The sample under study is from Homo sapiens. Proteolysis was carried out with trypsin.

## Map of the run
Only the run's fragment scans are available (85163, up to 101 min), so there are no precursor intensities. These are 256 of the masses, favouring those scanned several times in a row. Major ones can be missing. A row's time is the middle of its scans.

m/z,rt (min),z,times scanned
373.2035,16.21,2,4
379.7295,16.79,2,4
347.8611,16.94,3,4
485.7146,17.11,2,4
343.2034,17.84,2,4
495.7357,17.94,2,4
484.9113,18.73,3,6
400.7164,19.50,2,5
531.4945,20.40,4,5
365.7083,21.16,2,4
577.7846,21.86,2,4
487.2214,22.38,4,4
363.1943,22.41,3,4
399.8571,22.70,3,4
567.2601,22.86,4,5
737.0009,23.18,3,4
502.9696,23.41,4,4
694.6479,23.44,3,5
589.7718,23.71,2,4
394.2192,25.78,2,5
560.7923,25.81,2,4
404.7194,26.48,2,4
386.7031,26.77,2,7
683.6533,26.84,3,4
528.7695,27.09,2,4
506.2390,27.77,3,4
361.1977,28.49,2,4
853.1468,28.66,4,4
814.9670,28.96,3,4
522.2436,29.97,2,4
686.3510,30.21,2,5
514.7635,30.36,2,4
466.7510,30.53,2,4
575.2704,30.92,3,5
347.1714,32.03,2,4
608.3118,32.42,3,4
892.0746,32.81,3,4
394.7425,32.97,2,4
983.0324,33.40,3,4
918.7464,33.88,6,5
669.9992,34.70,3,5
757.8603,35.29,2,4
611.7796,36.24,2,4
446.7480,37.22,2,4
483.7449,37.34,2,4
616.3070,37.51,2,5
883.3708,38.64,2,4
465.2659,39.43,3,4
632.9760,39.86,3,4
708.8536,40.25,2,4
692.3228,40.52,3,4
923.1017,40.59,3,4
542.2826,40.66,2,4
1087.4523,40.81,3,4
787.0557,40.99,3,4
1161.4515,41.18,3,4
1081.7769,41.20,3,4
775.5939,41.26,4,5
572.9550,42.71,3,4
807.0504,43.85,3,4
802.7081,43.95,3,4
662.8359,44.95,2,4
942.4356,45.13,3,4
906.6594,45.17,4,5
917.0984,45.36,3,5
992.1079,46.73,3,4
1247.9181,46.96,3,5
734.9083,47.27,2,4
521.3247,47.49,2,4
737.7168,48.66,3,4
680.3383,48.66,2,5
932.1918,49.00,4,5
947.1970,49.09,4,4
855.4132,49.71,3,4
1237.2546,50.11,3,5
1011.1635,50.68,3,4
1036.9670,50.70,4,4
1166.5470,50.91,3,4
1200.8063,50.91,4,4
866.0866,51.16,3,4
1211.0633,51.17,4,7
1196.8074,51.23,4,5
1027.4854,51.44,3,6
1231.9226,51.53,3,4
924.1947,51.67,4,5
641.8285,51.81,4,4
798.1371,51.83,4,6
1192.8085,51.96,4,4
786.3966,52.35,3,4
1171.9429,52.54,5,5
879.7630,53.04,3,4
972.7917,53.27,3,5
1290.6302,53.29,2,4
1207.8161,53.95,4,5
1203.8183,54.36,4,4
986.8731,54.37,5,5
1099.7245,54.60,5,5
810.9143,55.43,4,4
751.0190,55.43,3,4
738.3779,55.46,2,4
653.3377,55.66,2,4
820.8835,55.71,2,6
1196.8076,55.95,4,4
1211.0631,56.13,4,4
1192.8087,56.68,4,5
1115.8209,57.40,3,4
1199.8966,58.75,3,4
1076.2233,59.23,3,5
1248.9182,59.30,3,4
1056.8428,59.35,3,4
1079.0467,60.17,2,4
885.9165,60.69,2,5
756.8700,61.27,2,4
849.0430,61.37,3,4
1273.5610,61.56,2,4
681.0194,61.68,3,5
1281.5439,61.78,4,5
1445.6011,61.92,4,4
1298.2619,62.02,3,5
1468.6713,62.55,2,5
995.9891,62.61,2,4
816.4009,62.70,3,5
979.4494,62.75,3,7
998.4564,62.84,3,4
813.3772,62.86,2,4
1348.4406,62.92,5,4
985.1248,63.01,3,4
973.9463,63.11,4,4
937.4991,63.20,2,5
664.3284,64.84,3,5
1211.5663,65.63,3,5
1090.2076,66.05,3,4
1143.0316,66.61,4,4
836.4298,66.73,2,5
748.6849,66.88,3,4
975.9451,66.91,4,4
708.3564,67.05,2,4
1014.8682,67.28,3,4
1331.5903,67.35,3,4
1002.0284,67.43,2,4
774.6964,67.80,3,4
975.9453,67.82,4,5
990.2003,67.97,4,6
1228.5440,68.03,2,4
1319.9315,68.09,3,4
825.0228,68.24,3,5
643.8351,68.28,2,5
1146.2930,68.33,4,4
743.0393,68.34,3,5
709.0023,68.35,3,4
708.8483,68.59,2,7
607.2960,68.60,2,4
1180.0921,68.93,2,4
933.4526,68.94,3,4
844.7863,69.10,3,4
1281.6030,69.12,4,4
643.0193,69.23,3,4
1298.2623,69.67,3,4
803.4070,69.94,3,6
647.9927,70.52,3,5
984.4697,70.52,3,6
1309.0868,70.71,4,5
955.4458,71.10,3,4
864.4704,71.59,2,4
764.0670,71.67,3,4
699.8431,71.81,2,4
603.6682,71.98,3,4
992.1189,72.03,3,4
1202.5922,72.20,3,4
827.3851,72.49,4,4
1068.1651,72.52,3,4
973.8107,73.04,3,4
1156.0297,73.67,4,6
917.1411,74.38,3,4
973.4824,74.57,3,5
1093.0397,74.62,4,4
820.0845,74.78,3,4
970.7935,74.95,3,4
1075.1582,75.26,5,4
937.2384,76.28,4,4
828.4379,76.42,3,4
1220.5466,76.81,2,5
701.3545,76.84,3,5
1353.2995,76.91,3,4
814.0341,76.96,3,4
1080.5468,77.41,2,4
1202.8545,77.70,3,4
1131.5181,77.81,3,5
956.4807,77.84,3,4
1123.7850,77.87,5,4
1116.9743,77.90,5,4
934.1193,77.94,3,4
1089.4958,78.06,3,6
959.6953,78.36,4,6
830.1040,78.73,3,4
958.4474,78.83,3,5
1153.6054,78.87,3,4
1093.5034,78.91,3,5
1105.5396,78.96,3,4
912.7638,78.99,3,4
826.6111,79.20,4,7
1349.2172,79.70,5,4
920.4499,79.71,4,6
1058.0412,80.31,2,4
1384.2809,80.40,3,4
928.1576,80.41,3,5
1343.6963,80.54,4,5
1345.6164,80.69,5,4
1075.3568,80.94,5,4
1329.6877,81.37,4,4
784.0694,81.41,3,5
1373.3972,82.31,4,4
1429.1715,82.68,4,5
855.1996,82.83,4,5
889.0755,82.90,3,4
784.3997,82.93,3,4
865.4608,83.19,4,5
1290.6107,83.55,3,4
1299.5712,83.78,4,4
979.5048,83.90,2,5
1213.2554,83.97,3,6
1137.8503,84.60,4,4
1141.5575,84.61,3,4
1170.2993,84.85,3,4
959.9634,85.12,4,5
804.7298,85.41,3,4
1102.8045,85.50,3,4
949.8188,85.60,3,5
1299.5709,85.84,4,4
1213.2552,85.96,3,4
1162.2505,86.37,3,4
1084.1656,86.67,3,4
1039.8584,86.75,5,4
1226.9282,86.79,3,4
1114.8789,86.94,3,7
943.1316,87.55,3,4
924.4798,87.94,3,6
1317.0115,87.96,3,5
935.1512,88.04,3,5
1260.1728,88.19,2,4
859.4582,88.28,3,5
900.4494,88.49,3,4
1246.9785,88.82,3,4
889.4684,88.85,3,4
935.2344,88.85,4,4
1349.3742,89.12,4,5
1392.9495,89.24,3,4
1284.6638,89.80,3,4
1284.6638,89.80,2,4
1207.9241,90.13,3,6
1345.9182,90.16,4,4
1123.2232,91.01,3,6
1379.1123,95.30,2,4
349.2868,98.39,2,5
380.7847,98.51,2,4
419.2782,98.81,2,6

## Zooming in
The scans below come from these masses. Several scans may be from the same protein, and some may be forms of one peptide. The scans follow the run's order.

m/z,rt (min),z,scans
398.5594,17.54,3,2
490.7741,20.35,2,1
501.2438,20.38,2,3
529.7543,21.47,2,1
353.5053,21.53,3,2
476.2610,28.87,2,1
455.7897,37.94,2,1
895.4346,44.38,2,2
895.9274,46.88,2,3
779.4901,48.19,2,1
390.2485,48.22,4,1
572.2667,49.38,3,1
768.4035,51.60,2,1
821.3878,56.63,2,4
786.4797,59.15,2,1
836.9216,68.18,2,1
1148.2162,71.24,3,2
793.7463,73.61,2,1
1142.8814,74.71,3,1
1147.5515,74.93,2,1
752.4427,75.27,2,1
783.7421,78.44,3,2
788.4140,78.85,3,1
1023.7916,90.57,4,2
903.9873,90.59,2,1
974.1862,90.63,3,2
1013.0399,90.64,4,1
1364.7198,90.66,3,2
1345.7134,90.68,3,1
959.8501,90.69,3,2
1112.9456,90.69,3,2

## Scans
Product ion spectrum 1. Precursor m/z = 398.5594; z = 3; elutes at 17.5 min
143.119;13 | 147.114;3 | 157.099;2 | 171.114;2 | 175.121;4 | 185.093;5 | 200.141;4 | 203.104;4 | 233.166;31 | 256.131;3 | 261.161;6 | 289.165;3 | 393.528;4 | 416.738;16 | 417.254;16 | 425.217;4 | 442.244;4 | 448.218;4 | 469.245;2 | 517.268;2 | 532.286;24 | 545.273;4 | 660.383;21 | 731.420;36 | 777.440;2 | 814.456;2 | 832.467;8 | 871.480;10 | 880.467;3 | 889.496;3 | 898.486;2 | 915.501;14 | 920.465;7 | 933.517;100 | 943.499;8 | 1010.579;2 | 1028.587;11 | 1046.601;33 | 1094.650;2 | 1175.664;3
Assigned peaks: y(1) = 175.121; y(2) = 289.165; y(3) = 417.254; y(4) = 532.286; y(5) = 660.383; y(6) = 731.420; y(7) = 832.467; y(7)(2+) = 416.738; y(8) = 933.517; y(9) = 1046.601; b(2) = 261.161; y(7)-H2O = 814.456; y(8)-H2O = 915.501; y(9)-H2O = 1028.587; a(2) = 233.166; internal TT-H2O = 185.093; internal AK = 200.141; internal TT = 203.104
Rank 1: FLTTAKDKNR [0.99]

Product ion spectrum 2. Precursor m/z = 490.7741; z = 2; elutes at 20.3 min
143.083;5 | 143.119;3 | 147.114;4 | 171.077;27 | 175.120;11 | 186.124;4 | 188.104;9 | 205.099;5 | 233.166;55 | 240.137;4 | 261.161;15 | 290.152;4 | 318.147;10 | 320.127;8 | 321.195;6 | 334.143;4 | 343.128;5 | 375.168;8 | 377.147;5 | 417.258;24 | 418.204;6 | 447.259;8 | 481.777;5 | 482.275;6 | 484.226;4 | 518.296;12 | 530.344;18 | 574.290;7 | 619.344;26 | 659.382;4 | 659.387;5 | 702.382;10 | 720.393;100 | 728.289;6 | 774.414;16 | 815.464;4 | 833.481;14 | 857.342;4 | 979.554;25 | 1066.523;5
Relative to scan 1, this peptide measures about 213.12 Da lighter. Recurring here: scan 1's b(2). Shifted by that mass: scan 1's y(5) to 447.259 (y(3) here), y(6) to 518.296 (y(4) here), y(7) to 619.344 (y(5) here), y(8) to 720.393 (y(6) here), y(9) to 833.481 (y(7) here).
Assigned peaks: y(1) = 147.114; y(3) = 447.259; y(4) = 518.296; y(5) = 619.344; y(6) = 720.393; y(7) = 833.481; b(2) = 261.161; y(7)-H2O = 815.464; b(6)-NH3 = 702.382; a(2) = 233.166
Rank 1: FLTTAK(+57.02)DK [0.60]; FLTTAKD(+57.02)K [0.10]; other [0.30]
Same sequence; the site is what is uncertain.

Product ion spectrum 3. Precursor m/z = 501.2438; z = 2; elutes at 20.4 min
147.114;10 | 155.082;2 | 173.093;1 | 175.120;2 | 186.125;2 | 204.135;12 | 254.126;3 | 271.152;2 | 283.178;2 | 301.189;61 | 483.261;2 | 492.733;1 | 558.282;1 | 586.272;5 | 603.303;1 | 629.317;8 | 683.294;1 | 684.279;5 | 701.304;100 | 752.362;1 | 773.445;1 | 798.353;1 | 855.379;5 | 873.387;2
Assigned peaks: y(1) = 147.114; y(2) = 204.135; y(3) = 301.189; b(2) = 271.152; b(4) = 586.272; b(5) = 701.304; b(6) = 798.353; b(7) = 855.379; y(2)-H2O = 186.125; y(3)-H2O = 283.178; b(2)-NH3 = 254.126; b(5)-H2O = 683.294; b(5)-NH3 = 684.279; a(4) = 558.282; precursor-NH3(2+) = 492.733; internal PG = 155.082
Rank 1: NRWEDPGK [0.99]

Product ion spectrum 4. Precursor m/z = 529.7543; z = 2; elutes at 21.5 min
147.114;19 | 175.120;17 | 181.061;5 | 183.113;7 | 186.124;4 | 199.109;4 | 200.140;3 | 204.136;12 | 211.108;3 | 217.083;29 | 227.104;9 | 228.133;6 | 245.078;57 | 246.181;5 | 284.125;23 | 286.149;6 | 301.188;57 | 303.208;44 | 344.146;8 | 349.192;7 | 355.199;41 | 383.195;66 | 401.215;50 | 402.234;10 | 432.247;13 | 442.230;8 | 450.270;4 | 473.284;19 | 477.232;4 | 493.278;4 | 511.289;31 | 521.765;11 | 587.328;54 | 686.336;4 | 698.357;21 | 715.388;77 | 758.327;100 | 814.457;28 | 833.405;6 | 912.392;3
Assigned peaks: no assignments
Rank 1: not identified

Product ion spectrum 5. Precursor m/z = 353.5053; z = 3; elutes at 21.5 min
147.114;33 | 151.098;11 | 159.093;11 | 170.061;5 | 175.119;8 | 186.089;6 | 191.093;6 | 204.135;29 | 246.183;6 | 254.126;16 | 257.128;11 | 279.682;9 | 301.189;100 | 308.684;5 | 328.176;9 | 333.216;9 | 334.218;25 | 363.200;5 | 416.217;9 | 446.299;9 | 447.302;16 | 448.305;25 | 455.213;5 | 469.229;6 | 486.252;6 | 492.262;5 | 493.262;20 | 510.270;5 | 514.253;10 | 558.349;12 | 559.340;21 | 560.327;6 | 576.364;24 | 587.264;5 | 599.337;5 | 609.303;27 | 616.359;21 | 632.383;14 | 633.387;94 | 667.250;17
Compared with scan 3, the neutral mass is about 57.02 Da heavier. The peaks in common include scan 3's y(1), y(2) and y(3). Shifted by that mass: scan 3's b(2) to 328.176.
Assigned peaks: y(1) = 147.114; y(2) = 204.135; y(3) = 301.189; y(3)(2+) = 151.098; y(4) = 416.217; b(2) = 328.176; b(3) = 514.253; internal RWED = 587.264; immonium W = 159.093
Rank 1: (+57.02)-NRWEDPGK [0.70]; other [0.30]

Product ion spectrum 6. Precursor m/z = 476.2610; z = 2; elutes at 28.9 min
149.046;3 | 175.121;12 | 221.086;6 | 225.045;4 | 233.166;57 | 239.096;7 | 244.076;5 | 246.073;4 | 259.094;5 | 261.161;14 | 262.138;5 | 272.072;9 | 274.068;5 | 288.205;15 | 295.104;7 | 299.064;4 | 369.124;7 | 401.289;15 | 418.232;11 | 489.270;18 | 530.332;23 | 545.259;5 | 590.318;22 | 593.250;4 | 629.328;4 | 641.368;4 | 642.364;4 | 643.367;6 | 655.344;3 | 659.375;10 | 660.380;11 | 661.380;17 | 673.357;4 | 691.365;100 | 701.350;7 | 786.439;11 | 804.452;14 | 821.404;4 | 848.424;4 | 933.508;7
Relative to scan 1, this peptide measures about 242.15 Da lighter. Recurring here: scan 1's b(2). Shifted by that mass: that scan's y(5) to 418.232 (y(3) here), y(6) to 489.270 (y(4) here), y(7) to 590.318 (y(5) here), y(8) to 691.365 (y(6) here), y(9) to 804.452 (y(7) here).
Assigned peaks: y(2) = 262.138; y(3) = 418.232; y(4) = 489.270; y(5) = 590.318; y(6) = 691.365; y(7) = 804.452; b(2) = 261.161; y(7)-H2O = 786.439; b(6)-NH3 = 673.357; a(2) = 233.166
Rank 1: FLTTAK(+27.99)DK [0.90]

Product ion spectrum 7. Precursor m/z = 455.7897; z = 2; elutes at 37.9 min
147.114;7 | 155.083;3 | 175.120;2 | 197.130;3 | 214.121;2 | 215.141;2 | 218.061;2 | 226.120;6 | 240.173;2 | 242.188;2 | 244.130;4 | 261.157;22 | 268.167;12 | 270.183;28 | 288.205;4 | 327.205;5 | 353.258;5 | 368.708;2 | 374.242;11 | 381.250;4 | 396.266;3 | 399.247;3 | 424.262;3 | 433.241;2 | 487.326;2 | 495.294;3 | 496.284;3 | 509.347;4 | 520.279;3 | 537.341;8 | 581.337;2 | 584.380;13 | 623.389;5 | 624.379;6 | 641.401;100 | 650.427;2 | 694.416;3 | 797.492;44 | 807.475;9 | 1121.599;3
Assigned peaks: y(1) = 147.114; y(2) = 261.157; y(3) = 374.242; y(4) = 487.326; y(5) = 584.380; y(6) = 641.401; y(7) = 797.492; y(7)(2+) = 399.247; b(2) = 270.183; b(3) = 327.205; b(4) = 424.262; b(5) = 537.341; b(6) = 650.427; y(2)-NH3 = 244.130; y(6)-NH3 = 624.379; a(2) = 242.188; a(5) = 509.347; internal GP = 155.083; internal K(+27.99)G = 214.121; internal GPL = 268.167; internal GPLL = 381.250
Rank 1: LK(+27.99)GPLLNK [0.90]

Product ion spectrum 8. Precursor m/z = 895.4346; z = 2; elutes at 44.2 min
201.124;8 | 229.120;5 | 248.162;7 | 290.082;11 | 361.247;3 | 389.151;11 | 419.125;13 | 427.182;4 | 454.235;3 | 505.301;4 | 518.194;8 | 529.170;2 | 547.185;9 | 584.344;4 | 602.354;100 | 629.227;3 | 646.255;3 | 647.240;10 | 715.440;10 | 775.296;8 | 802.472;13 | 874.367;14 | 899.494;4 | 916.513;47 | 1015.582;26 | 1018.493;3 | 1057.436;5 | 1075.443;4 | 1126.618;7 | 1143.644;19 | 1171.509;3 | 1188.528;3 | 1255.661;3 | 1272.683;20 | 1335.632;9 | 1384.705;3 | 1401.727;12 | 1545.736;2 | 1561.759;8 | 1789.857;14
Assigned peaks: y(2) = 248.162; y(3) = 361.247; y(5) = 505.301; y(6) = 602.354; y(7) = 715.440; y(8) = 802.472; y(9) = 916.513; y(10) = 1015.582; y(11) = 1143.644; y(12) = 1272.683; y(13) = 1401.727; y(14) = 1561.759; b(2) = 229.120; b(3) = 389.151; b(4) = 518.194; b(5) = 647.240; b(6) = 775.296; b(7) = 874.367; b(9) = 1075.443; b(10) = 1188.528; y(6)-H2O = 584.344; y(9)-NH3 = 899.494; y(11)-NH3 = 1126.618; y(12)-NH3 = 1255.661; y(13)-NH3 = 1384.705; b(5)-H2O = 629.227; b(9)-H2O = 1057.436; b(10)-NH3 = 1171.509; a(2) = 201.124; internal C(+57.02)E = 290.082; internal C(+57.02)EE = 419.125; internal C(+57.02)EEQ = 547.185
Rank 1: DIC(+57.02)EEQVNSLPGSITK [0.99]

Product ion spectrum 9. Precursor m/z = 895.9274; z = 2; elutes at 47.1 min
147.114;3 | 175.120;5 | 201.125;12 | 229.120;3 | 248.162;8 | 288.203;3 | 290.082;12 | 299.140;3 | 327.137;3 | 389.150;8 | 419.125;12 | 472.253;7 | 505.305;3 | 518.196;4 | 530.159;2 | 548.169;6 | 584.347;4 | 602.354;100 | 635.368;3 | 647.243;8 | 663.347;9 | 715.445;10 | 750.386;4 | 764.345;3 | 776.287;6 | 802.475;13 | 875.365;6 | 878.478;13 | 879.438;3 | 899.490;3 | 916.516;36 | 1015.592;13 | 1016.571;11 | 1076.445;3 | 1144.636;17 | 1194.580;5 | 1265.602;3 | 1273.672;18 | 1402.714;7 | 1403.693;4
Relative to scan 8, this peptide measures about 0.99 Da heavier. Recurring here: that scan's b(5), y(2), y(5), y(6), y(7), y(8), y(9) and y(10). Shifted by that mass: scan 8's b(6) to 776.287, b(7) to 875.365, b(9) to 1076.445, y(11) to 1144.636, y(12) to 1273.672.
Assigned peaks: y(1) = 147.114; y(2) = 248.162; y(5) = 505.305; y(6) = 602.354; y(7) = 715.445; y(8) = 802.475; y(9) = 916.516; y(10) = 1015.592; y(11) = 1144.636; y(12) = 1273.672; y(13) = 1402.714; b(2) = 229.120; b(3) = 389.150; b(4) = 518.196; b(5) = 647.243; b(6) = 776.287; b(7) = 875.365; b(9) = 1076.445; y(6)-H2O = 584.347; y(9)-NH3 = 899.490; a(2) = 201.125; internal C(+57.02)E = 290.082; internal C(+57.02)EE = 419.125; internal C(+57.02)EEQ(+0.98) = 548.169
Rank 1: DIC(+57.02)EEQ(+0.98)VNSLPGSITK [0.99]

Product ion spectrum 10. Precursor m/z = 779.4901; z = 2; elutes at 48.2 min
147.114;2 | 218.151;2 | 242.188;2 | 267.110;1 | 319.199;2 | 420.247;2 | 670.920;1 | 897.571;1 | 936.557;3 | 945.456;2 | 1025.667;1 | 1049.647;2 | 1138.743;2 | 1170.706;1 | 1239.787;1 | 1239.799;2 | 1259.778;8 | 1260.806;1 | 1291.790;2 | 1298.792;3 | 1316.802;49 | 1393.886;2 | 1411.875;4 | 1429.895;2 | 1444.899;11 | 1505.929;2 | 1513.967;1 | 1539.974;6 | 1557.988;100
Assigned peaks: y(1) = 147.114; y(2) = 218.151; y(3) = 319.199; y(4) = 420.247; y(8) = 936.557; y(9) = 1049.647; y(11) = 1259.778; y(12) = 1316.802; y(13) = 1444.899; b(2) = 242.188; b(10) = 1138.743; b(11) = 1239.787; b(12)(2+) = 670.920; b(13) = 1411.875; y(12)-H2O = 1298.792; precursor = 1557.988
Rank 1: LKGPLLNK(+14.02)FLTTAK [0.85]; other [0.15]

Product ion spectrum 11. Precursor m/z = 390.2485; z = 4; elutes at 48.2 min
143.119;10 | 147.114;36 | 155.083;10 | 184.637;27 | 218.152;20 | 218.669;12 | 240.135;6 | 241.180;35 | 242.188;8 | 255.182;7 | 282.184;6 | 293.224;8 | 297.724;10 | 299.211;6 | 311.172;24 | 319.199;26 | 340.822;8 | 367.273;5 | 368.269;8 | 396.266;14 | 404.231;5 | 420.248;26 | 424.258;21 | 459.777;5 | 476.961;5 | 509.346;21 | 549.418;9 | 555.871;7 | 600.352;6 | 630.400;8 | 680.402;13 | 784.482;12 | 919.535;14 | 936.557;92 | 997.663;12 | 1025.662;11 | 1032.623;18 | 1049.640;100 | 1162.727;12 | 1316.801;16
Same neutral mass as scan 10, in a different charge state and at about the same time. Recurring here: that scan's b(2), y(1), y(2), y(3), y(4), y(8), y(9) and y(12).
Assigned peaks: y(1) = 147.114; y(2) = 218.152; y(3) = 319.199; y(4) = 420.248; y(6) = 680.402; y(8) = 936.557; y(9) = 1049.640; y(10) = 1162.727; y(11)(2+) = 630.400; y(12) = 1316.801; b(2) = 242.188; b(3) = 299.211; b(4) = 396.266; b(5) = 509.346; b(9) = 1025.662; y(8)-NH3 = 919.535; y(8)-H2O(2+) = 459.777; y(9)-NH3 = 1032.623; b(3)-NH3 = 282.184; a(4) = 368.269; a(9) = 997.663; internal GP = 155.083; internal NK(+14.02)F = 404.231
Rank 1: LKGPLLNK(+14.02)FLTTAK [0.90]

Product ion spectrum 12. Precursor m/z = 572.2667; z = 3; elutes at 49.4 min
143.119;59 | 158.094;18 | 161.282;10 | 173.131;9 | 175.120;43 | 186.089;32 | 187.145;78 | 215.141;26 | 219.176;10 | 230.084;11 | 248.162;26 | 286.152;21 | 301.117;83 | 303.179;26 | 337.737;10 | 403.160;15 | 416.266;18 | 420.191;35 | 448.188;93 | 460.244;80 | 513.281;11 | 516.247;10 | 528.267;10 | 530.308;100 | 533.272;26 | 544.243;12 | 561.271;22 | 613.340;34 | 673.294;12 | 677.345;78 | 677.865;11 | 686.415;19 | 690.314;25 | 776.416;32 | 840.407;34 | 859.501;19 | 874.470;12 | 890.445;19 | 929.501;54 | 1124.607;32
Assigned peaks: y(1) = 175.120; y(2) = 303.179; y(3) = 416.266; y(4) = 530.308; y(5) = 677.345; y(6) = 840.407; b(2) = 186.089; b(3) = 301.117; b(4) = 448.188; b(5) = 561.271; b(6) = 690.314; y(2)-NH3 = 286.152; y(4)-NH3 = 513.281; y(6)-CH4SO = 776.416; a(2) = 158.094; a(4) = 420.191; a(5) = 533.272
Rank 1: (+57.02)-AGDFLEANYM(+15.99)NLQR [0.75]; other [0.25]

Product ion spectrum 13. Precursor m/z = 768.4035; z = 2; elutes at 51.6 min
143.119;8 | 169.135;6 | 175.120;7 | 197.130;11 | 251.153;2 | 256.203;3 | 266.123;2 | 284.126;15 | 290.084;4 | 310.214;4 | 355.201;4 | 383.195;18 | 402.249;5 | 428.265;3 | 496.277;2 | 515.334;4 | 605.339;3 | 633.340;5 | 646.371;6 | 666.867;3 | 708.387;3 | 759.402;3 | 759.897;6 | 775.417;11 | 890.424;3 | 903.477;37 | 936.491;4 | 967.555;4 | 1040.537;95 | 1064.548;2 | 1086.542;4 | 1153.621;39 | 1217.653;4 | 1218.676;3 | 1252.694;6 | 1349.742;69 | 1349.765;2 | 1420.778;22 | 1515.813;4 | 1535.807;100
Assigned peaks: y(1) = 175.120; y(4) = 402.249; y(5) = 515.334; y(6) = 646.371; y(7) = 775.417; y(8) = 903.477; y(9) = 1040.537; y(10) = 1153.621; y(11) = 1252.694; y(12) = 1349.742; y(13) = 1420.778; b(3) = 284.126; b(4) = 383.195; b(5) = 496.277; b(6) = 633.340; y(12)-NH3(2+) = 666.867; a(4) = 355.201; precursor-H2O(2+) = 759.402; precursor-NH3(2+) = 759.897; precursor = 1535.807; internal PV-CO = 169.135; internal PV = 197.130; internal IH = 251.153; internal PVI = 310.214
Rank 1: DAPVIHQEMIGGLR [0.99]

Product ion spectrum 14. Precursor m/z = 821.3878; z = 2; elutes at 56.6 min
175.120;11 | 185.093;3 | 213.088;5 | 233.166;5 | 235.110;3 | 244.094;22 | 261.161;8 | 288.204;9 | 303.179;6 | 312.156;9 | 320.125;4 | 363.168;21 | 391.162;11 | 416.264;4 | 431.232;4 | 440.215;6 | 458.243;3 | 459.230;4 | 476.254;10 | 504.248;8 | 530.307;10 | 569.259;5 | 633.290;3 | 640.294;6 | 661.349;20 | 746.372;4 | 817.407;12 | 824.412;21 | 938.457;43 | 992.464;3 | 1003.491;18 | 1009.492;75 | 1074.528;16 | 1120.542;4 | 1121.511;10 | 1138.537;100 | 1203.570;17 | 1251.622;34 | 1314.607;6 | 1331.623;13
Assigned peaks: y(1) = 175.120; y(2) = 303.179; y(3) = 416.264; y(4) = 530.307; y(5) = 661.349; y(6) = 824.412; y(7) = 938.457; y(8) = 1009.492; y(9) = 1138.537; y(10) = 1251.622; b(3) = 244.094; b(4) = 391.162; b(5) = 504.248; b(6) = 633.290; y(8)-NH3 = 992.464; y(9)-NH3 = 1121.511; a(4) = 363.168; a(5) = 476.254; internal FL-CO = 233.166; internal FL = 261.161; internal GDF = 320.125
Rank 1: AGDFLEANYMNLQR [0.99]

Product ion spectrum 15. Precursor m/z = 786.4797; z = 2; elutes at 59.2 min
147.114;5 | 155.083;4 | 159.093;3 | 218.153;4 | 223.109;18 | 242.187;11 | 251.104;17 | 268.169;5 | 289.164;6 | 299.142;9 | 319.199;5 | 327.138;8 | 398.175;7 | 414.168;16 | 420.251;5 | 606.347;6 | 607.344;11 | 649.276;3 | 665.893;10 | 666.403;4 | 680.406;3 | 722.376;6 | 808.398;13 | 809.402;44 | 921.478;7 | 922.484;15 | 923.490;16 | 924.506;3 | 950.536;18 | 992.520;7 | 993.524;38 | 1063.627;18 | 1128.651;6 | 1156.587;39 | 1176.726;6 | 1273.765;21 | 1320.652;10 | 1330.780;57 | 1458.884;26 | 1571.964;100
Compared with scan 10, the neutral mass is about 13.98 Da heavier. The peaks in common include scan 10's b(2), y(1), y(2), y(3) and y(4). Shifted by that mass: scan 10's y(8) to 950.536, y(9) to 1063.627, y(11) to 1273.765, y(12) to 1330.780, y(13) to 1458.884.
Assigned peaks: y(1) = 147.114; y(2) = 218.153; y(3) = 319.199; y(4) = 420.251; y(6) = 680.406; y(8) = 950.536; y(9) = 1063.627; y(10) = 1176.726; y(11) = 1273.765; y(12) = 1330.780; y(12)(2+) = 665.893; y(13) = 1458.884; b(2) = 242.187; precursor = 1571.964; internal GPL = 268.169
Rank 1: LKGPLLNK(+27.99)FLTTAK [0.80]; other [0.20]

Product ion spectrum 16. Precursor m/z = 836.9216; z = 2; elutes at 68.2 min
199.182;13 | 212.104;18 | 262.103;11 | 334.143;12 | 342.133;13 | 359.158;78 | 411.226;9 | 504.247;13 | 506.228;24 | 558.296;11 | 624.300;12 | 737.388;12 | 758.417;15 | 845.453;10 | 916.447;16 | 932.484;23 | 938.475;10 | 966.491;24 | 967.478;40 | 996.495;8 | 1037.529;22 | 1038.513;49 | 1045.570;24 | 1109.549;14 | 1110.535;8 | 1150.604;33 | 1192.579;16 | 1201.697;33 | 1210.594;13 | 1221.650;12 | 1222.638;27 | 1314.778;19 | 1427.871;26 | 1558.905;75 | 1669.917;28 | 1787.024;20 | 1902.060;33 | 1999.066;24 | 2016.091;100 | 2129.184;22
Assigned peaks: y(9) = 967.478; y(10) = 1038.513; y(12) = 1222.638; b(3)-H2O = 334.143; b(5)-H2O = 504.247
Rank 1: SYTVAIAGYALAQ(+0.98)MGR [0.50]; other [0.50]

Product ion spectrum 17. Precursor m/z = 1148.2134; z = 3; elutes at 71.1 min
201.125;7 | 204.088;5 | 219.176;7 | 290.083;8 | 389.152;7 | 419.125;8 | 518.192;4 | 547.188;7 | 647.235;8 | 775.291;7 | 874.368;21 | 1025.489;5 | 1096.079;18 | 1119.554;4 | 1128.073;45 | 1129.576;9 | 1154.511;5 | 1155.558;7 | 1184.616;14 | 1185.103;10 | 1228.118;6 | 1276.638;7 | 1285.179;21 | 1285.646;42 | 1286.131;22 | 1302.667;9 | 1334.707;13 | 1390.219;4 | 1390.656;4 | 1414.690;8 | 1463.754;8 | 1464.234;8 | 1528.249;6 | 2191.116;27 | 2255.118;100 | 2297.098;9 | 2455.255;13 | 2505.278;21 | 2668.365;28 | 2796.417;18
Assigned peaks: y(8) = 1025.489; y(9) = 1154.511; y(11) = 1414.690; y(20) = 2255.118; y(20)(2+) = 1128.073; y(21)(2+) = 1184.616; y(22) = 2455.255; y(22)(2+) = 1228.118; y(24) = 2668.365; y(24)(2+) = 1334.707; y(25) = 2796.417; b(3) = 389.152; b(4) = 518.192; b(5) = 647.235; b(6) = 775.291; b(7) = 874.368; y(20)-CH4SO = 2191.116; y(20)-NH3(2+) = 1119.554; y(23)-CH4SO = 2505.278; y(23)-NH3(2+) = 1276.638; y(25)-NH3(2+) = 1390.219; a(2) = 201.125; internal C(+57.02)E = 290.083; internal C(+57.02)EE = 419.125; internal C(+57.02)EEQ = 547.188
Rank 1: DIC(+57.02)EEQVNSLPGSITK(+14.02)AGDFLEANYM(+15.99)NLQR [0.30]; other [0.70]

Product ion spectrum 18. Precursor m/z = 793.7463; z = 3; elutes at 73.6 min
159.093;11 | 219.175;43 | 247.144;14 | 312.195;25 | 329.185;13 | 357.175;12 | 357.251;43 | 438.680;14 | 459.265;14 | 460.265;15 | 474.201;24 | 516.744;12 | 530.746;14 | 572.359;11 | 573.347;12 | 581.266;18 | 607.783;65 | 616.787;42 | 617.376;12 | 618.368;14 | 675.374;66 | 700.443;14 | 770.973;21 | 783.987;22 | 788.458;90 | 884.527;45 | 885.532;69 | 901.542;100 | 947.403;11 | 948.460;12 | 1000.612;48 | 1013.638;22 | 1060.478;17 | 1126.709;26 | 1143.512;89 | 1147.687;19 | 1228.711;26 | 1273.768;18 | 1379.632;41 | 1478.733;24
Assigned peaks: y(6) = 675.374; y(7) = 788.458; y(8) = 901.542; y(9) = 1000.612; y(10) = 1147.687; b(7)(2+) = 438.680; b(8) = 947.403; b(8)(2+) = 474.201; b(9) = 1060.478; b(9)(2+) = 530.746; b(10)(2+) = 581.266; b(11)(2+) = 616.787; b(12) = 1379.632; b(13) = 1478.733; y(3)-H2O = 329.185; y(8)-NH3 = 884.527; b(10)-H2O = 1143.512; b(11)-H2O(2+) = 607.783; internal FV = 247.144
Rank 1: NNNEK(+14.02)DM(+15.99)ALTAFVLISLQEAK [0.30]; NNNE(+14.02)KDM(+15.99)ALTAFVLISLQEAK [0.05]; other [0.65]
Same sequence; the site is what is uncertain.

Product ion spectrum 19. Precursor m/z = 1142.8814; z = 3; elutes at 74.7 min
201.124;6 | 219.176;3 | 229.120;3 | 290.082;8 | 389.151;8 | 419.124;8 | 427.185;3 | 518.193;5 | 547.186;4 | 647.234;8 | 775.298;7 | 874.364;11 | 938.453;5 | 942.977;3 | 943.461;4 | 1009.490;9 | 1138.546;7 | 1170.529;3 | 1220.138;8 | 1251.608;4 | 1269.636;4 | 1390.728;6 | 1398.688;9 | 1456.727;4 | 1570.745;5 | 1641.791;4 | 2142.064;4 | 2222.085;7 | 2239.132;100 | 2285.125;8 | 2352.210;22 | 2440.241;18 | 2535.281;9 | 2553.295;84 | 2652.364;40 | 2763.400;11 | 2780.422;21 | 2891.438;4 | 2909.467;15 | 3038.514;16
Relative to scan 8, this peptide measures about 1636.77 Da heavier. Shared peaks include that scan's b(2), b(3), b(4), b(5), b(6) and b(7). Shifted by that mass: that scan's y(5) to 2142.064 (y(19) here), y(6) to 2239.132 (y(20) here), y(7) to 2352.210 (y(21) here), y(9) to 2553.295 (y(23) here), y(10) to 2652.364 (y(24) here).
Assigned peaks: y(7) = 938.453; y(8) = 1009.490; y(9) = 1138.546; y(10) = 1251.608; y(11) = 1398.688; y(13) = 1570.745; y(14) = 1641.791; y(16)(2+) = 942.977; y(19) = 2142.064; y(20) = 2239.132; y(21) = 2352.210; y(22)(2+) = 1220.138; y(23) = 2553.295; y(24) = 2652.364; y(25) = 2780.422; y(25)(2+) = 1390.728; y(26) = 2909.467; y(27) = 3038.514; b(2) = 229.120; b(3) = 389.151; b(4) = 518.193; b(5) = 647.234; b(6) = 775.298; b(7) = 874.364; y(20)-NH3 = 2222.085; y(23)-H2O = 2535.281; y(25)-NH3 = 2763.400; y(26)-H2O = 2891.438; b(10)-H2O = 1170.529; a(2) = 201.124; internal C(+57.02)E = 290.082; internal C(+57.02)EE = 419.124; internal C(+57.02)EEQ = 547.186
Rank 1: DIC(+57.02)EEQVNSLPGSITK(+14.02)AGDFLEANYMNLQR [0.85]; other [0.15]

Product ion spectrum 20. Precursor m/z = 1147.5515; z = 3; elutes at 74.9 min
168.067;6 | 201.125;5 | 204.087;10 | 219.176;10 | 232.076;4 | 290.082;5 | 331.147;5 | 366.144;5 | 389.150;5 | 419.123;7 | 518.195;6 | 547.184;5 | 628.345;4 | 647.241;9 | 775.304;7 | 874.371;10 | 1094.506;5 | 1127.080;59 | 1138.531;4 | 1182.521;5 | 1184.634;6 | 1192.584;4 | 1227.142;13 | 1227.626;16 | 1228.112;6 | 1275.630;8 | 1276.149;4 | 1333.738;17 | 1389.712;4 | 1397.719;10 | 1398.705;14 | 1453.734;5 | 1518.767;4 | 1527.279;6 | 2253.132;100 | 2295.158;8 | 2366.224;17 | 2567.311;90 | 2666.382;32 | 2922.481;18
Assigned peaks: no assignments
Rank 1: unassigned

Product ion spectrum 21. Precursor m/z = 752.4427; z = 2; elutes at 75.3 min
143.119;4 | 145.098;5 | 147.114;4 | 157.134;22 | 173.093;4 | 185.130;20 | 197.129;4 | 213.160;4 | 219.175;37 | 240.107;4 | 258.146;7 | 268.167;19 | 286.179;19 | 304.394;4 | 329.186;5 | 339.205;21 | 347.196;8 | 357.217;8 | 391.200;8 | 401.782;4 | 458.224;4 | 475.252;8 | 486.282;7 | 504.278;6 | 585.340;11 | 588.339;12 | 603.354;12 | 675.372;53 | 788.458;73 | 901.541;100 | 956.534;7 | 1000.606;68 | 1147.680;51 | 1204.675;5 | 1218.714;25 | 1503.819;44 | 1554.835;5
Assigned peaks: y(1) = 147.114; y(3) = 347.196; y(4) = 475.252; y(5) = 588.339; y(6) = 675.372; y(7) = 788.458; y(8) = 901.541; y(9) = 1000.606; y(10) = 1147.680; y(11) = 1218.714; b(2) = 185.130; b(3) = 286.179; b(4) = 357.217; b(5) = 504.278; b(6) = 603.354; y(3)-H2O = 329.186; y(4)-NH3 = 458.224; b(3)-H2O = 268.167; b(4)-H2O = 339.205; b(5)-H2O = 486.282; b(6)-H2O = 585.340; a(2) = 157.134; internal TA-CO = 145.098; internal TA = 173.093; internal VL = 213.160
Rank 1: ALTAFVLISLQEAK [0.99]

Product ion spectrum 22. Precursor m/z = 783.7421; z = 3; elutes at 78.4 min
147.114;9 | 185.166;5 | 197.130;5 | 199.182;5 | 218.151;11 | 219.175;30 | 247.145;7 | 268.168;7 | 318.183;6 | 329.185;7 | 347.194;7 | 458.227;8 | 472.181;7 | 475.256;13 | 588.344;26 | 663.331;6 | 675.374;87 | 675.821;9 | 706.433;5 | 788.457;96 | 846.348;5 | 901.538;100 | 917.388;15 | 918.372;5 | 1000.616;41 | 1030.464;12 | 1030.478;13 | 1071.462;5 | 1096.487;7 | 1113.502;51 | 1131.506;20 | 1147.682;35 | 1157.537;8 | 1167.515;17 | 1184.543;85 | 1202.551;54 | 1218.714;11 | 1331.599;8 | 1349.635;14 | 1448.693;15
Relative to scan 21, the neutral mass is about 845.33 Da heavier. Shared peaks include scan 21's y(4), y(5), y(6), y(7), y(8), y(9), y(10) and y(11). Moved by the same mass: scan 21's b(2) to 1030.464 (b(9) here), b(3) to 1131.506 (b(10) here), b(4) to 1202.551 (b(11) here), b(5) to 1349.635 (b(12) here), b(6) to 1448.693 (b(13) here).
Assigned peaks: y(1) = 147.114; y(2) = 218.151; y(3) = 347.194; y(4) = 475.256; y(5) = 588.344; y(6) = 675.374; y(7) = 788.457; y(8) = 901.538; y(9) = 1000.616; y(10) = 1147.682; y(11) = 1218.714; b(4) = 472.181; b(7) = 846.348; b(8) = 917.388; b(9) = 1030.464; b(10) = 1131.506; b(11) = 1202.551; b(12) = 1349.635; b(13) = 1448.693; y(3)-H2O = 329.185; y(4)-NH3 = 458.227; b(10)-H2O = 1113.502; b(11)-H2O = 1184.543; b(12)-H2O = 1331.599; internal FV = 247.145; internal AFV = 318.183
Rank 1: NNNEKDMALTAFVLISLQEAK [0.99]

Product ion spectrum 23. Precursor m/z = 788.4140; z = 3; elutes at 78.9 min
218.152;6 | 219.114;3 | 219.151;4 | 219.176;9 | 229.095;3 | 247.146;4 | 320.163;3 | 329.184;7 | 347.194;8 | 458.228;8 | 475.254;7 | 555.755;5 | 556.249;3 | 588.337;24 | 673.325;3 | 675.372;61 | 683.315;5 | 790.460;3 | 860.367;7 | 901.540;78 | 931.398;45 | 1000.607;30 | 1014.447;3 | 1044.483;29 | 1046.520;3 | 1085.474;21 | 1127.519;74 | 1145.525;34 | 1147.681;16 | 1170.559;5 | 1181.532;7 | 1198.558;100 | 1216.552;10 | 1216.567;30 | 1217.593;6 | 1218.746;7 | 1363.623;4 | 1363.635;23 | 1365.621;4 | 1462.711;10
Relative to scan 22, the neutral mass is about 14.02 Da heavier. Shared peaks include scan 22's y(2), y(3), y(4), y(5), y(6), y(8), y(9) and y(10). Moved by the same mass: scan 22's b(7) to 860.367, b(8) to 931.398, b(9) to 1044.483, b(10) to 1145.525, b(11) to 1216.567.
Assigned peaks: y(2) = 218.152; y(3) = 347.194; y(4) = 475.254; y(5) = 588.337; y(6) = 675.372; y(8) = 901.540; y(9) = 1000.607; y(10) = 1147.681; b(2) = 229.095; b(7) = 860.367; b(8) = 931.398; b(9) = 1044.483; b(10) = 1145.525; b(11) = 1216.567; b(12) = 1363.635; b(13) = 1462.711; y(3)-H2O = 329.184; y(4)-NH3 = 458.228; b(10)-H2O = 1127.519; b(11)-H2O = 1198.558; b(12)-H2O(2+) = 673.325; internal AF = 219.114; internal FV-CO = 219.151; internal FV = 247.146; internal TAF = 320.163
Rank 1: NNNEK(+14.02)DMALTAFVLISLQEAK [0.65]; NNNE(+14.02)KDMALTAFVLISLQEAK [0.15]; NNNEKD(+14.02)MALTAFVLISLQEAK [0.10]
Same sequence; the site is what is uncertain.

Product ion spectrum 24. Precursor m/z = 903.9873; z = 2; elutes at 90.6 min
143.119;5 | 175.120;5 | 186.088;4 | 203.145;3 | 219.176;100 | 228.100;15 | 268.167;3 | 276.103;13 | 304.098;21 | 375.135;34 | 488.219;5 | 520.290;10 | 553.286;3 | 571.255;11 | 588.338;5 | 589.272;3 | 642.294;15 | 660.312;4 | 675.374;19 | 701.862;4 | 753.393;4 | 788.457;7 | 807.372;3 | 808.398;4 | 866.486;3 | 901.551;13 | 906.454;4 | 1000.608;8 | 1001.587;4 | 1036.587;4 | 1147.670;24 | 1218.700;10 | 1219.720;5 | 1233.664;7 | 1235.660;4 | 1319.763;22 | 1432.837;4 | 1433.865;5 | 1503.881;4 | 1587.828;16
Relative to scan 21, this peptide measures about 303.09 Da heavier. Shared peaks include scan 21's y(5), y(6), y(7), y(8), y(9), y(10) and y(11). Shifted by that mass: scan 21's b(2) to 488.219 (b(4) here), b(3) to 589.272 (b(5) here), b(4) to 660.312 (b(6) here), b(5) to 807.372 (b(7) here), b(6) to 906.454 (b(8) here).
Assigned peaks: y(5) = 588.338; y(6) = 675.374; y(7) = 788.457; y(8) = 901.551; y(9) = 1000.608; y(10) = 1147.670; y(11) = 1218.700; y(12) = 1319.763; y(13) = 1432.837; y(14) = 1503.881; b(2) = 304.098; b(3) = 375.135; b(4) = 488.219; b(5) = 589.272; b(6) = 660.312; b(7) = 807.372; b(8) = 906.454; b(5)-H2O = 571.255; b(6)-H2O = 642.294; a(2) = 276.103
Rank 1: (+57.02)-DMALTAFVLISLQEAK [0.70]; other [0.30]

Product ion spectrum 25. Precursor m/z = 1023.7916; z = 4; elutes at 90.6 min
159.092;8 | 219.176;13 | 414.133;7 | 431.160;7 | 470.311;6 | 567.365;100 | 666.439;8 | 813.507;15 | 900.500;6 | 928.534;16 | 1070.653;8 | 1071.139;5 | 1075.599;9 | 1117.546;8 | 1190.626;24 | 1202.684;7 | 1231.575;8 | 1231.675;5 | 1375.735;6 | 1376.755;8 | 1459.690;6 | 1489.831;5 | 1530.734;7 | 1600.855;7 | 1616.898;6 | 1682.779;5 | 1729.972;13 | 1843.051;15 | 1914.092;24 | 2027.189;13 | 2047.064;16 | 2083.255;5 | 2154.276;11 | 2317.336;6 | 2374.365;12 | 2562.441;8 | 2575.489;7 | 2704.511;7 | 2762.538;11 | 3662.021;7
Assigned peaks: y(4) = 470.311; y(5) = 567.365; y(6) = 666.439; y(7) = 813.507; y(8) = 928.534; y(9) = 1075.599; y(10) = 1190.626; y(11) = 1375.735; y(13) = 1616.898; y(14) = 1729.972; y(15) = 1843.051; y(16) = 1914.092; y(17) = 2027.189; y(18)(2+) = 1070.653; y(20) = 2374.365; y(22) = 2562.441; y(24) = 2762.538; y(32) = 3662.021; b(3) = 431.160; b(9) = 1117.546; b(10) = 1231.575; b(12) = 1459.690; b(13) = 1530.734; immonium W = 159.092
Rank 1: WEDPGKQLYNVEATSYALLALLQLK(+57.02)DFDFVPPVVR [0.90]

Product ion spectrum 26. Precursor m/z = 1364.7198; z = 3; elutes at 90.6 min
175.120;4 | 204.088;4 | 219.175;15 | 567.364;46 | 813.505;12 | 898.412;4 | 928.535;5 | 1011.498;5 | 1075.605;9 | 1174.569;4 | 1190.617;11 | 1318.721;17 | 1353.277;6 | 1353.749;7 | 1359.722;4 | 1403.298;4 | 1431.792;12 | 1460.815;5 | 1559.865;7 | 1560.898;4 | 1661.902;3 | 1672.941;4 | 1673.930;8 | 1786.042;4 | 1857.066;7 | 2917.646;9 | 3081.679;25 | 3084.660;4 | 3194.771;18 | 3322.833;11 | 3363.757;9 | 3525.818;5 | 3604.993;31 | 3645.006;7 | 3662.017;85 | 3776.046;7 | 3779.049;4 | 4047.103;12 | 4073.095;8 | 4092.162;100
The same neutral mass as scan 25, in a different charge state and at about the same time. A modification may sit on another residue here, which would move the fragments between the two sites. The peaks in common include that scan's y(5), y(7), y(8), y(9) and y(10).
Assigned peaks: y(1) = 175.120; y(5) = 567.364; y(7) = 813.505; y(8) = 928.535; y(9) = 1075.605; y(10) = 1190.617; y(11) = 1318.721; y(12) = 1431.792; y(13) = 1559.865; y(14) = 1672.941; y(15) = 1786.042; y(16) = 1857.066; y(27) = 3081.679; y(28) = 3194.771; y(29) = 3322.833; y(29)(2+) = 1661.902; y(32) = 3604.993; b(7) = 898.412; b(8) = 1011.498; b(9) = 1174.569; b(30) = 3525.818; precursor = 4092.162; y(14) 13C = 1673.930
Rank 1: (+57.02)-WEDPGKQLYNVEATSYALLALLQLKDFDFVPPVVR [0.65]; other [0.35]

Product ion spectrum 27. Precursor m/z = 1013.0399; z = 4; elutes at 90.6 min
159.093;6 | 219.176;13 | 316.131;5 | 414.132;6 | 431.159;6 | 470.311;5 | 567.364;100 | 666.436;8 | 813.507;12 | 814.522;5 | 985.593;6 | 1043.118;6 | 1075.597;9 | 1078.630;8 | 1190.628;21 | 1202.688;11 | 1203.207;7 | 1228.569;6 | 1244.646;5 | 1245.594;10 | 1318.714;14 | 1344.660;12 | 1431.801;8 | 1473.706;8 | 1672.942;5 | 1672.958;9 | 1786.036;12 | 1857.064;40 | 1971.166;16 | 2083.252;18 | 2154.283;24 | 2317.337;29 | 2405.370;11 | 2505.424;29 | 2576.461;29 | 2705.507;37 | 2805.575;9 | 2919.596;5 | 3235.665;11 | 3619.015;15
Compared with scan 25, the neutral mass is about 43.01 Da lighter. The peaks in common include that scan's b(3), y(4), y(5), y(6), y(7), y(9) and y(10). Shifted by that mass: that scan's y(32) to 3619.015.
Assigned peaks: y(4) = 470.311; y(5) = 567.364; y(6) = 666.436; y(7) = 813.507; y(9) = 1075.597; y(10) = 1190.628; y(11) = 1318.714; y(12) = 1431.801; y(14) = 1672.942; y(15) = 1786.036; y(16) = 1857.064; y(17)(2+) = 985.593; y(18) = 2083.252; y(19) = 2154.283; y(20) = 2317.337; y(21)(2+) = 1202.688; y(22) = 2505.424; y(23) = 2576.461; y(24) = 2705.507; y(32) = 3619.015; b(2) = 316.131; b(3) = 431.159; b(10) = 1245.594; b(11) = 1344.660; b(12) = 1473.706; b(10)-NH3 = 1228.569; immonium W = 159.093
Rank 1: WEDPGK(+14.02)QLYNVEATSYALLALLQLKDFDFVPPVVR [0.80]; other [0.20]

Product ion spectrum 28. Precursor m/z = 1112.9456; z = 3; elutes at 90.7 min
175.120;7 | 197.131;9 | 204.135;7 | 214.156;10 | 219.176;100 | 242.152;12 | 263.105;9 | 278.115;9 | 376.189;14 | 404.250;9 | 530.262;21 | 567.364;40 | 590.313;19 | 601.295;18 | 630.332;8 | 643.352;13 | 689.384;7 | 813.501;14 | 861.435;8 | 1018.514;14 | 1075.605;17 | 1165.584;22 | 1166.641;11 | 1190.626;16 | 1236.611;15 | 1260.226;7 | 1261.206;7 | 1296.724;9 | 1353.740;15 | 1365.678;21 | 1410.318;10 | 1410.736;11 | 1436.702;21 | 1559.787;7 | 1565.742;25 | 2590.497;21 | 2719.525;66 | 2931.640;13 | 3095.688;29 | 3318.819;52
Assigned peaks: y(1) = 175.120; y(5) = 567.364; y(7) = 813.501; y(9) = 1075.605; y(10) = 1190.626; y(22)(2+) = 1260.226; y(23) = 2590.497; y(24) = 2719.525; y(27) = 3095.688; b(2) = 242.152; b(5)-NH3 = 601.295; a(2) = 214.156
Rank 1: QLYNVEATSYALLALLQLK(+14.02)DFDFVPPVVR [0.25]; other [0.75]

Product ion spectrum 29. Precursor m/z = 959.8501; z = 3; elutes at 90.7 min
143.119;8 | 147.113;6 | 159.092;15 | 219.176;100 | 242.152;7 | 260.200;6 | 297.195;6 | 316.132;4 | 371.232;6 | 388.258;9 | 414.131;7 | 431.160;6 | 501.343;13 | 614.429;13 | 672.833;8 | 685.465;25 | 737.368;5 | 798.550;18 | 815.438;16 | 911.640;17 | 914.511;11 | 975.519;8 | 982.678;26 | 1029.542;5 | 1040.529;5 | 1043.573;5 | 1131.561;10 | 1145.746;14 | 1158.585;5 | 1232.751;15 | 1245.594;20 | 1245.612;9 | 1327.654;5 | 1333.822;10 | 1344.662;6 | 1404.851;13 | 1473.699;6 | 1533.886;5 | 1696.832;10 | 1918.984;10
Assigned peaks: y(1) = 147.113; y(2) = 260.200; y(3) = 388.258; y(4) = 501.343; y(5) = 614.429; y(6) = 685.465; y(7) = 798.550; y(8) = 911.640; y(9) = 982.678; y(10) = 1145.746; y(11) = 1232.751; y(12) = 1333.822; y(13) = 1404.851; y(14) = 1533.886; b(2) = 316.132; b(3) = 431.160; b(9) = 1131.561; b(10) = 1245.594; b(11) = 1344.662; b(11)(2+) = 672.833; b(12) = 1473.699; b(12)(2+) = 737.368; b(18)(2+) = 1040.529; y(3)-NH3 = 371.232; b(11)-NH3 = 1327.654; internal QL = 242.152; internal PGK(+14.02) = 297.195; immonium W = 159.092
Rank 1: WEDPGK(+14.02)QLYNVEATSYALLALLQLK [0.80]; other [0.20]

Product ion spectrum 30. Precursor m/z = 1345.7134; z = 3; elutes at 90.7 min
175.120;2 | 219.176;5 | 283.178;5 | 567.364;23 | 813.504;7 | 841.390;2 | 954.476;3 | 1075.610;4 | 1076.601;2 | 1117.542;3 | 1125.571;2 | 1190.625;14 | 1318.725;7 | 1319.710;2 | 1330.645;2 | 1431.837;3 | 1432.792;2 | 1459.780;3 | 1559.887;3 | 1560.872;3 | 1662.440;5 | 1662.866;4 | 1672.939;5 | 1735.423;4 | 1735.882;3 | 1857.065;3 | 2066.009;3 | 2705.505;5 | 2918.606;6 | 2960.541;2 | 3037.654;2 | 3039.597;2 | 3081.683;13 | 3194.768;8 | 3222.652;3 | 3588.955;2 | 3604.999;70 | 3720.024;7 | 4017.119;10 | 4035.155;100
Against scan 25, the neutral mass is about 57.02 Da lighter. Recurring here: that scan's b(9), y(5), y(7), y(9) and y(10). Shifted by that mass: that scan's y(11) to 1318.725, y(13) to 1559.887, y(14) to 1672.939, y(16) to 1857.065, y(24) to 2705.505.
Assigned peaks: y(1) = 175.120; y(5) = 567.364; y(7) = 813.504; y(9) = 1075.610; y(10) = 1190.625; y(11) = 1318.725; y(13) = 1559.887; y(14) = 1672.939; y(16) = 1857.065; y(24) = 2705.505; y(26) = 2918.606; y(27) = 3081.683; y(28) = 3194.768; y(32) = 3604.999; y(33) = 3720.024; b(7) = 841.390; b(8) = 954.476; b(9) = 1117.542; b(11) = 1330.645; b(18) = 2066.009; b(20)(2+) = 1125.571; b(26) = 2960.541; b(28) = 3222.652; precursor = 4035.155; internal PGK = 283.178
Rank 1: WEDPGKQLYNVEATSYALLALLQLKDFDFVPPVVR [0.99]

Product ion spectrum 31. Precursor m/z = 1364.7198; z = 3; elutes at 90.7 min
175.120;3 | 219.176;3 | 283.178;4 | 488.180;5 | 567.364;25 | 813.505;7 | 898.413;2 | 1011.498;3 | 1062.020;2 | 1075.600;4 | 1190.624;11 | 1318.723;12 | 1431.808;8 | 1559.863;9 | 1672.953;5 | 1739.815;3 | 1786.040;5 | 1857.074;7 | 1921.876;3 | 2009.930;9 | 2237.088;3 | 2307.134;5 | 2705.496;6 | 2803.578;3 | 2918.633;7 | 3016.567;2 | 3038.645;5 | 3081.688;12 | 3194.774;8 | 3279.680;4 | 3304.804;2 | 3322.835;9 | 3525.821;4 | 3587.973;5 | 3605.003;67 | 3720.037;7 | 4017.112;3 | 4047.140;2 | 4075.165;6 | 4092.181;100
Same neutral mass as scan 25, in a different charge state and at about the same time. A modification may sit on another residue here, which would move the fragments between the two sites. Shared peaks include scan 25's y(5), y(7), y(9) and y(10).
Assigned peaks: y(1) = 175.120; y(5) = 567.364; y(7) = 813.505; y(9) = 1075.600; y(10) = 1190.624; y(11) = 1318.723; y(12) = 1431.808; y(13) = 1559.863; y(14) = 1672.953; y(15) = 1786.040; y(16) = 1857.074; y(24) = 2705.496; y(26) = 2918.633; y(27) = 3081.688; y(28) = 3194.774; y(29) = 3322.835; y(32) = 3605.003; y(33) = 3720.037; b(3) = 488.180; b(7) = 898.413; b(8) = 1011.498; b(17) = 2009.930; b(18)(2+) = 1062.020; b(20) = 2307.134; b(28) = 3279.680; b(30) = 3525.821; y(29)-H2O = 3304.804; y(32)-NH3 = 3587.973; b(16)-NH3 = 1921.876; precursor = 4092.181; internal PGK = 283.178
Rank 1: (+57.02)-WEDPGKQLYNVEATSYALLALLQLKDFDFVPPVVR [0.70]; other [0.30]

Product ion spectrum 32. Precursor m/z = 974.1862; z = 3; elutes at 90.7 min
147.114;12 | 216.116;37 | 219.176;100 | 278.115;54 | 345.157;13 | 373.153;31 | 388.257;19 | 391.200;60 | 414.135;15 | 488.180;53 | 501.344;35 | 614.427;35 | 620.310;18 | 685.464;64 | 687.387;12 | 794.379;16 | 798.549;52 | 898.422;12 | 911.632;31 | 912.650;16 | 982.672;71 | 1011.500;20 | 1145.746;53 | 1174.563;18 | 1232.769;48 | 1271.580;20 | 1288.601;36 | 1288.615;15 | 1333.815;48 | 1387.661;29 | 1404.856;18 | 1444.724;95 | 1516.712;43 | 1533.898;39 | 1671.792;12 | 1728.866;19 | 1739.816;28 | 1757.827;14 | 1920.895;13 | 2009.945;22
Assigned peaks: y(1) = 147.114; y(3) = 388.257; y(4) = 501.344; y(5) = 614.427; y(6) = 685.464; y(7) = 798.549; y(8) = 911.632; y(9) = 982.672; y(10) = 1145.746; y(11) = 1232.769; y(12) = 1333.815; y(13) = 1404.856; y(14) = 1533.898; b(2) = 373.153; b(3) = 488.180; b(8) = 1011.500; b(9) = 1174.563; b(10) = 1288.601; b(11) = 1387.661; b(12) = 1516.712; b(13)(2+) = 794.379; b(17) = 2009.945; b(10)-NH3 = 1271.580; b(15)-H2O = 1757.827; b(16)-H2O = 1920.895; a(1) = 216.116; a(2) = 345.157; internal YN = 278.115; internal LYN = 391.200; internal PGKQLY = 687.387
Rank 1: (+57.02)-WEDPGKQLYNVEATSYALLALLQLK [0.30]; WE(+57.02)DPGKQLYNVEATSYALLALLQLK [0.25]; other [0.45]
Same sequence; the site is what is uncertain.

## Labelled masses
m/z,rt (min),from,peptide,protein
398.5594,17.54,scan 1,FLTTAKDKNR,C3
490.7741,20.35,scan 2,FLTTAK(+57.02)DK (uncertain),"C3, if the peptide is right"
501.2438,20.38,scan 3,NRWEDPGK,C3
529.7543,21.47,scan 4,unknown,-
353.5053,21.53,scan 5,(+57.02)-NRWEDPGK (uncertain),"C3, if the peptide is right"
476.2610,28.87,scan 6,FLTTAK(+27.99)DK,C3
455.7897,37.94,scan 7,LK(+27.99)GPLLNK,C3
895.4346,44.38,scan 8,DIC(+57.02)EEQVNSLPGSITK,C3
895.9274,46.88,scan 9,DIC(+57.02)EEQ(+0.98)VNSLPGSITK,C3
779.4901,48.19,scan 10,LKGPLLNK(+14.02)FLTTAK,C3
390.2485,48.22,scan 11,LKGPLLNK(+14.02)FLTTAK,C3
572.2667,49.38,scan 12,(+57.02)-AGDFLEANYM(+15.99)NLQR (uncertain),"C3, if the peptide is right"
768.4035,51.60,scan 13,DAPVIHQEMIGGLR,C3
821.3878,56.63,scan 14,AGDFLEANYMNLQR,C3
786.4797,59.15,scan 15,LKGPLLNK(+27.99)FLTTAK (uncertain),"C3, if the peptide is right"
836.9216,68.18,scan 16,SYTVAIAGYALAQ(+0.98)MGR (only a guess),"C3, if the peptide is right"
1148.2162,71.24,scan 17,DIC(+57.02)EEQVNSLPGSITK(+14.02)AGDFLEANYM(+15.99)NLQR (only a guess),"C3, if the peptide is right"
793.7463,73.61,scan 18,NNNEK(+14.02)DM(+15.99)ALTAFVLISLQEAK (only a guess),"C3, if the peptide is right"
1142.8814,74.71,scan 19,DIC(+57.02)EEQVNSLPGSITK(+14.02)AGDFLEANYMNLQR,C3
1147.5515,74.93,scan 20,unknown,-
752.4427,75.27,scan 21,ALTAFVLISLQEAK,C3
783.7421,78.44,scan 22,NNNEKDMALTAFVLISLQEAK,C3
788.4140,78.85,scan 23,NNNEK(+14.02)DMALTAFVLISLQEAK (site uncertain),C3
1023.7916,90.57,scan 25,WEDPGKQLYNVEATSYALLALLQLK(+57.02)DFDFVPPVVR,C3
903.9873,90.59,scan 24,(+57.02)-DMALTAFVLISLQEAK (uncertain),"C3, if the peptide is right"
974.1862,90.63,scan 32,(+57.02)-WEDPGKQLYNVEATSYALLALLQLK (only a guess),"C3, if the peptide is right"
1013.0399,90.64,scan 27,WEDPGK(+14.02)QLYNVEATSYALLALLQLKDFDFVPPVVR (uncertain),"C3, if the peptide is right"
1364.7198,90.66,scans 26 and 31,(+57.02)-WEDPGKQLYNVEATSYALLALLQLKDFDFVPPVVR (uncertain),"C3, if the peptide is right"
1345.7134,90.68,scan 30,WEDPGKQLYNVEATSYALLALLQLKDFDFVPPVVR,C3
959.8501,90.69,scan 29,WEDPGK(+14.02)QLYNVEATSYALLALLQLK (uncertain),"C3, if the peptide is right"
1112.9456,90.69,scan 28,QLYNVEATSYALLALLQLK(+14.02)DFDFVPPVVR (only a guess),"C3, if the peptide is right"

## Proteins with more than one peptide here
- Scans 1, 3, 6, 7, 8, 9, 10, 11, 13, 14, 19, 21, 22, 23, 25 and 30: 12 peptides of Complement C3 (C3, P01024). These scans cover residues 1121-1185 and 1202-1254 of its 1663 residues. Scans 2, 5, 12, 15, 16, 17, 18, 24, 26, 27, 28, 29, 31 and 32 may belong here too.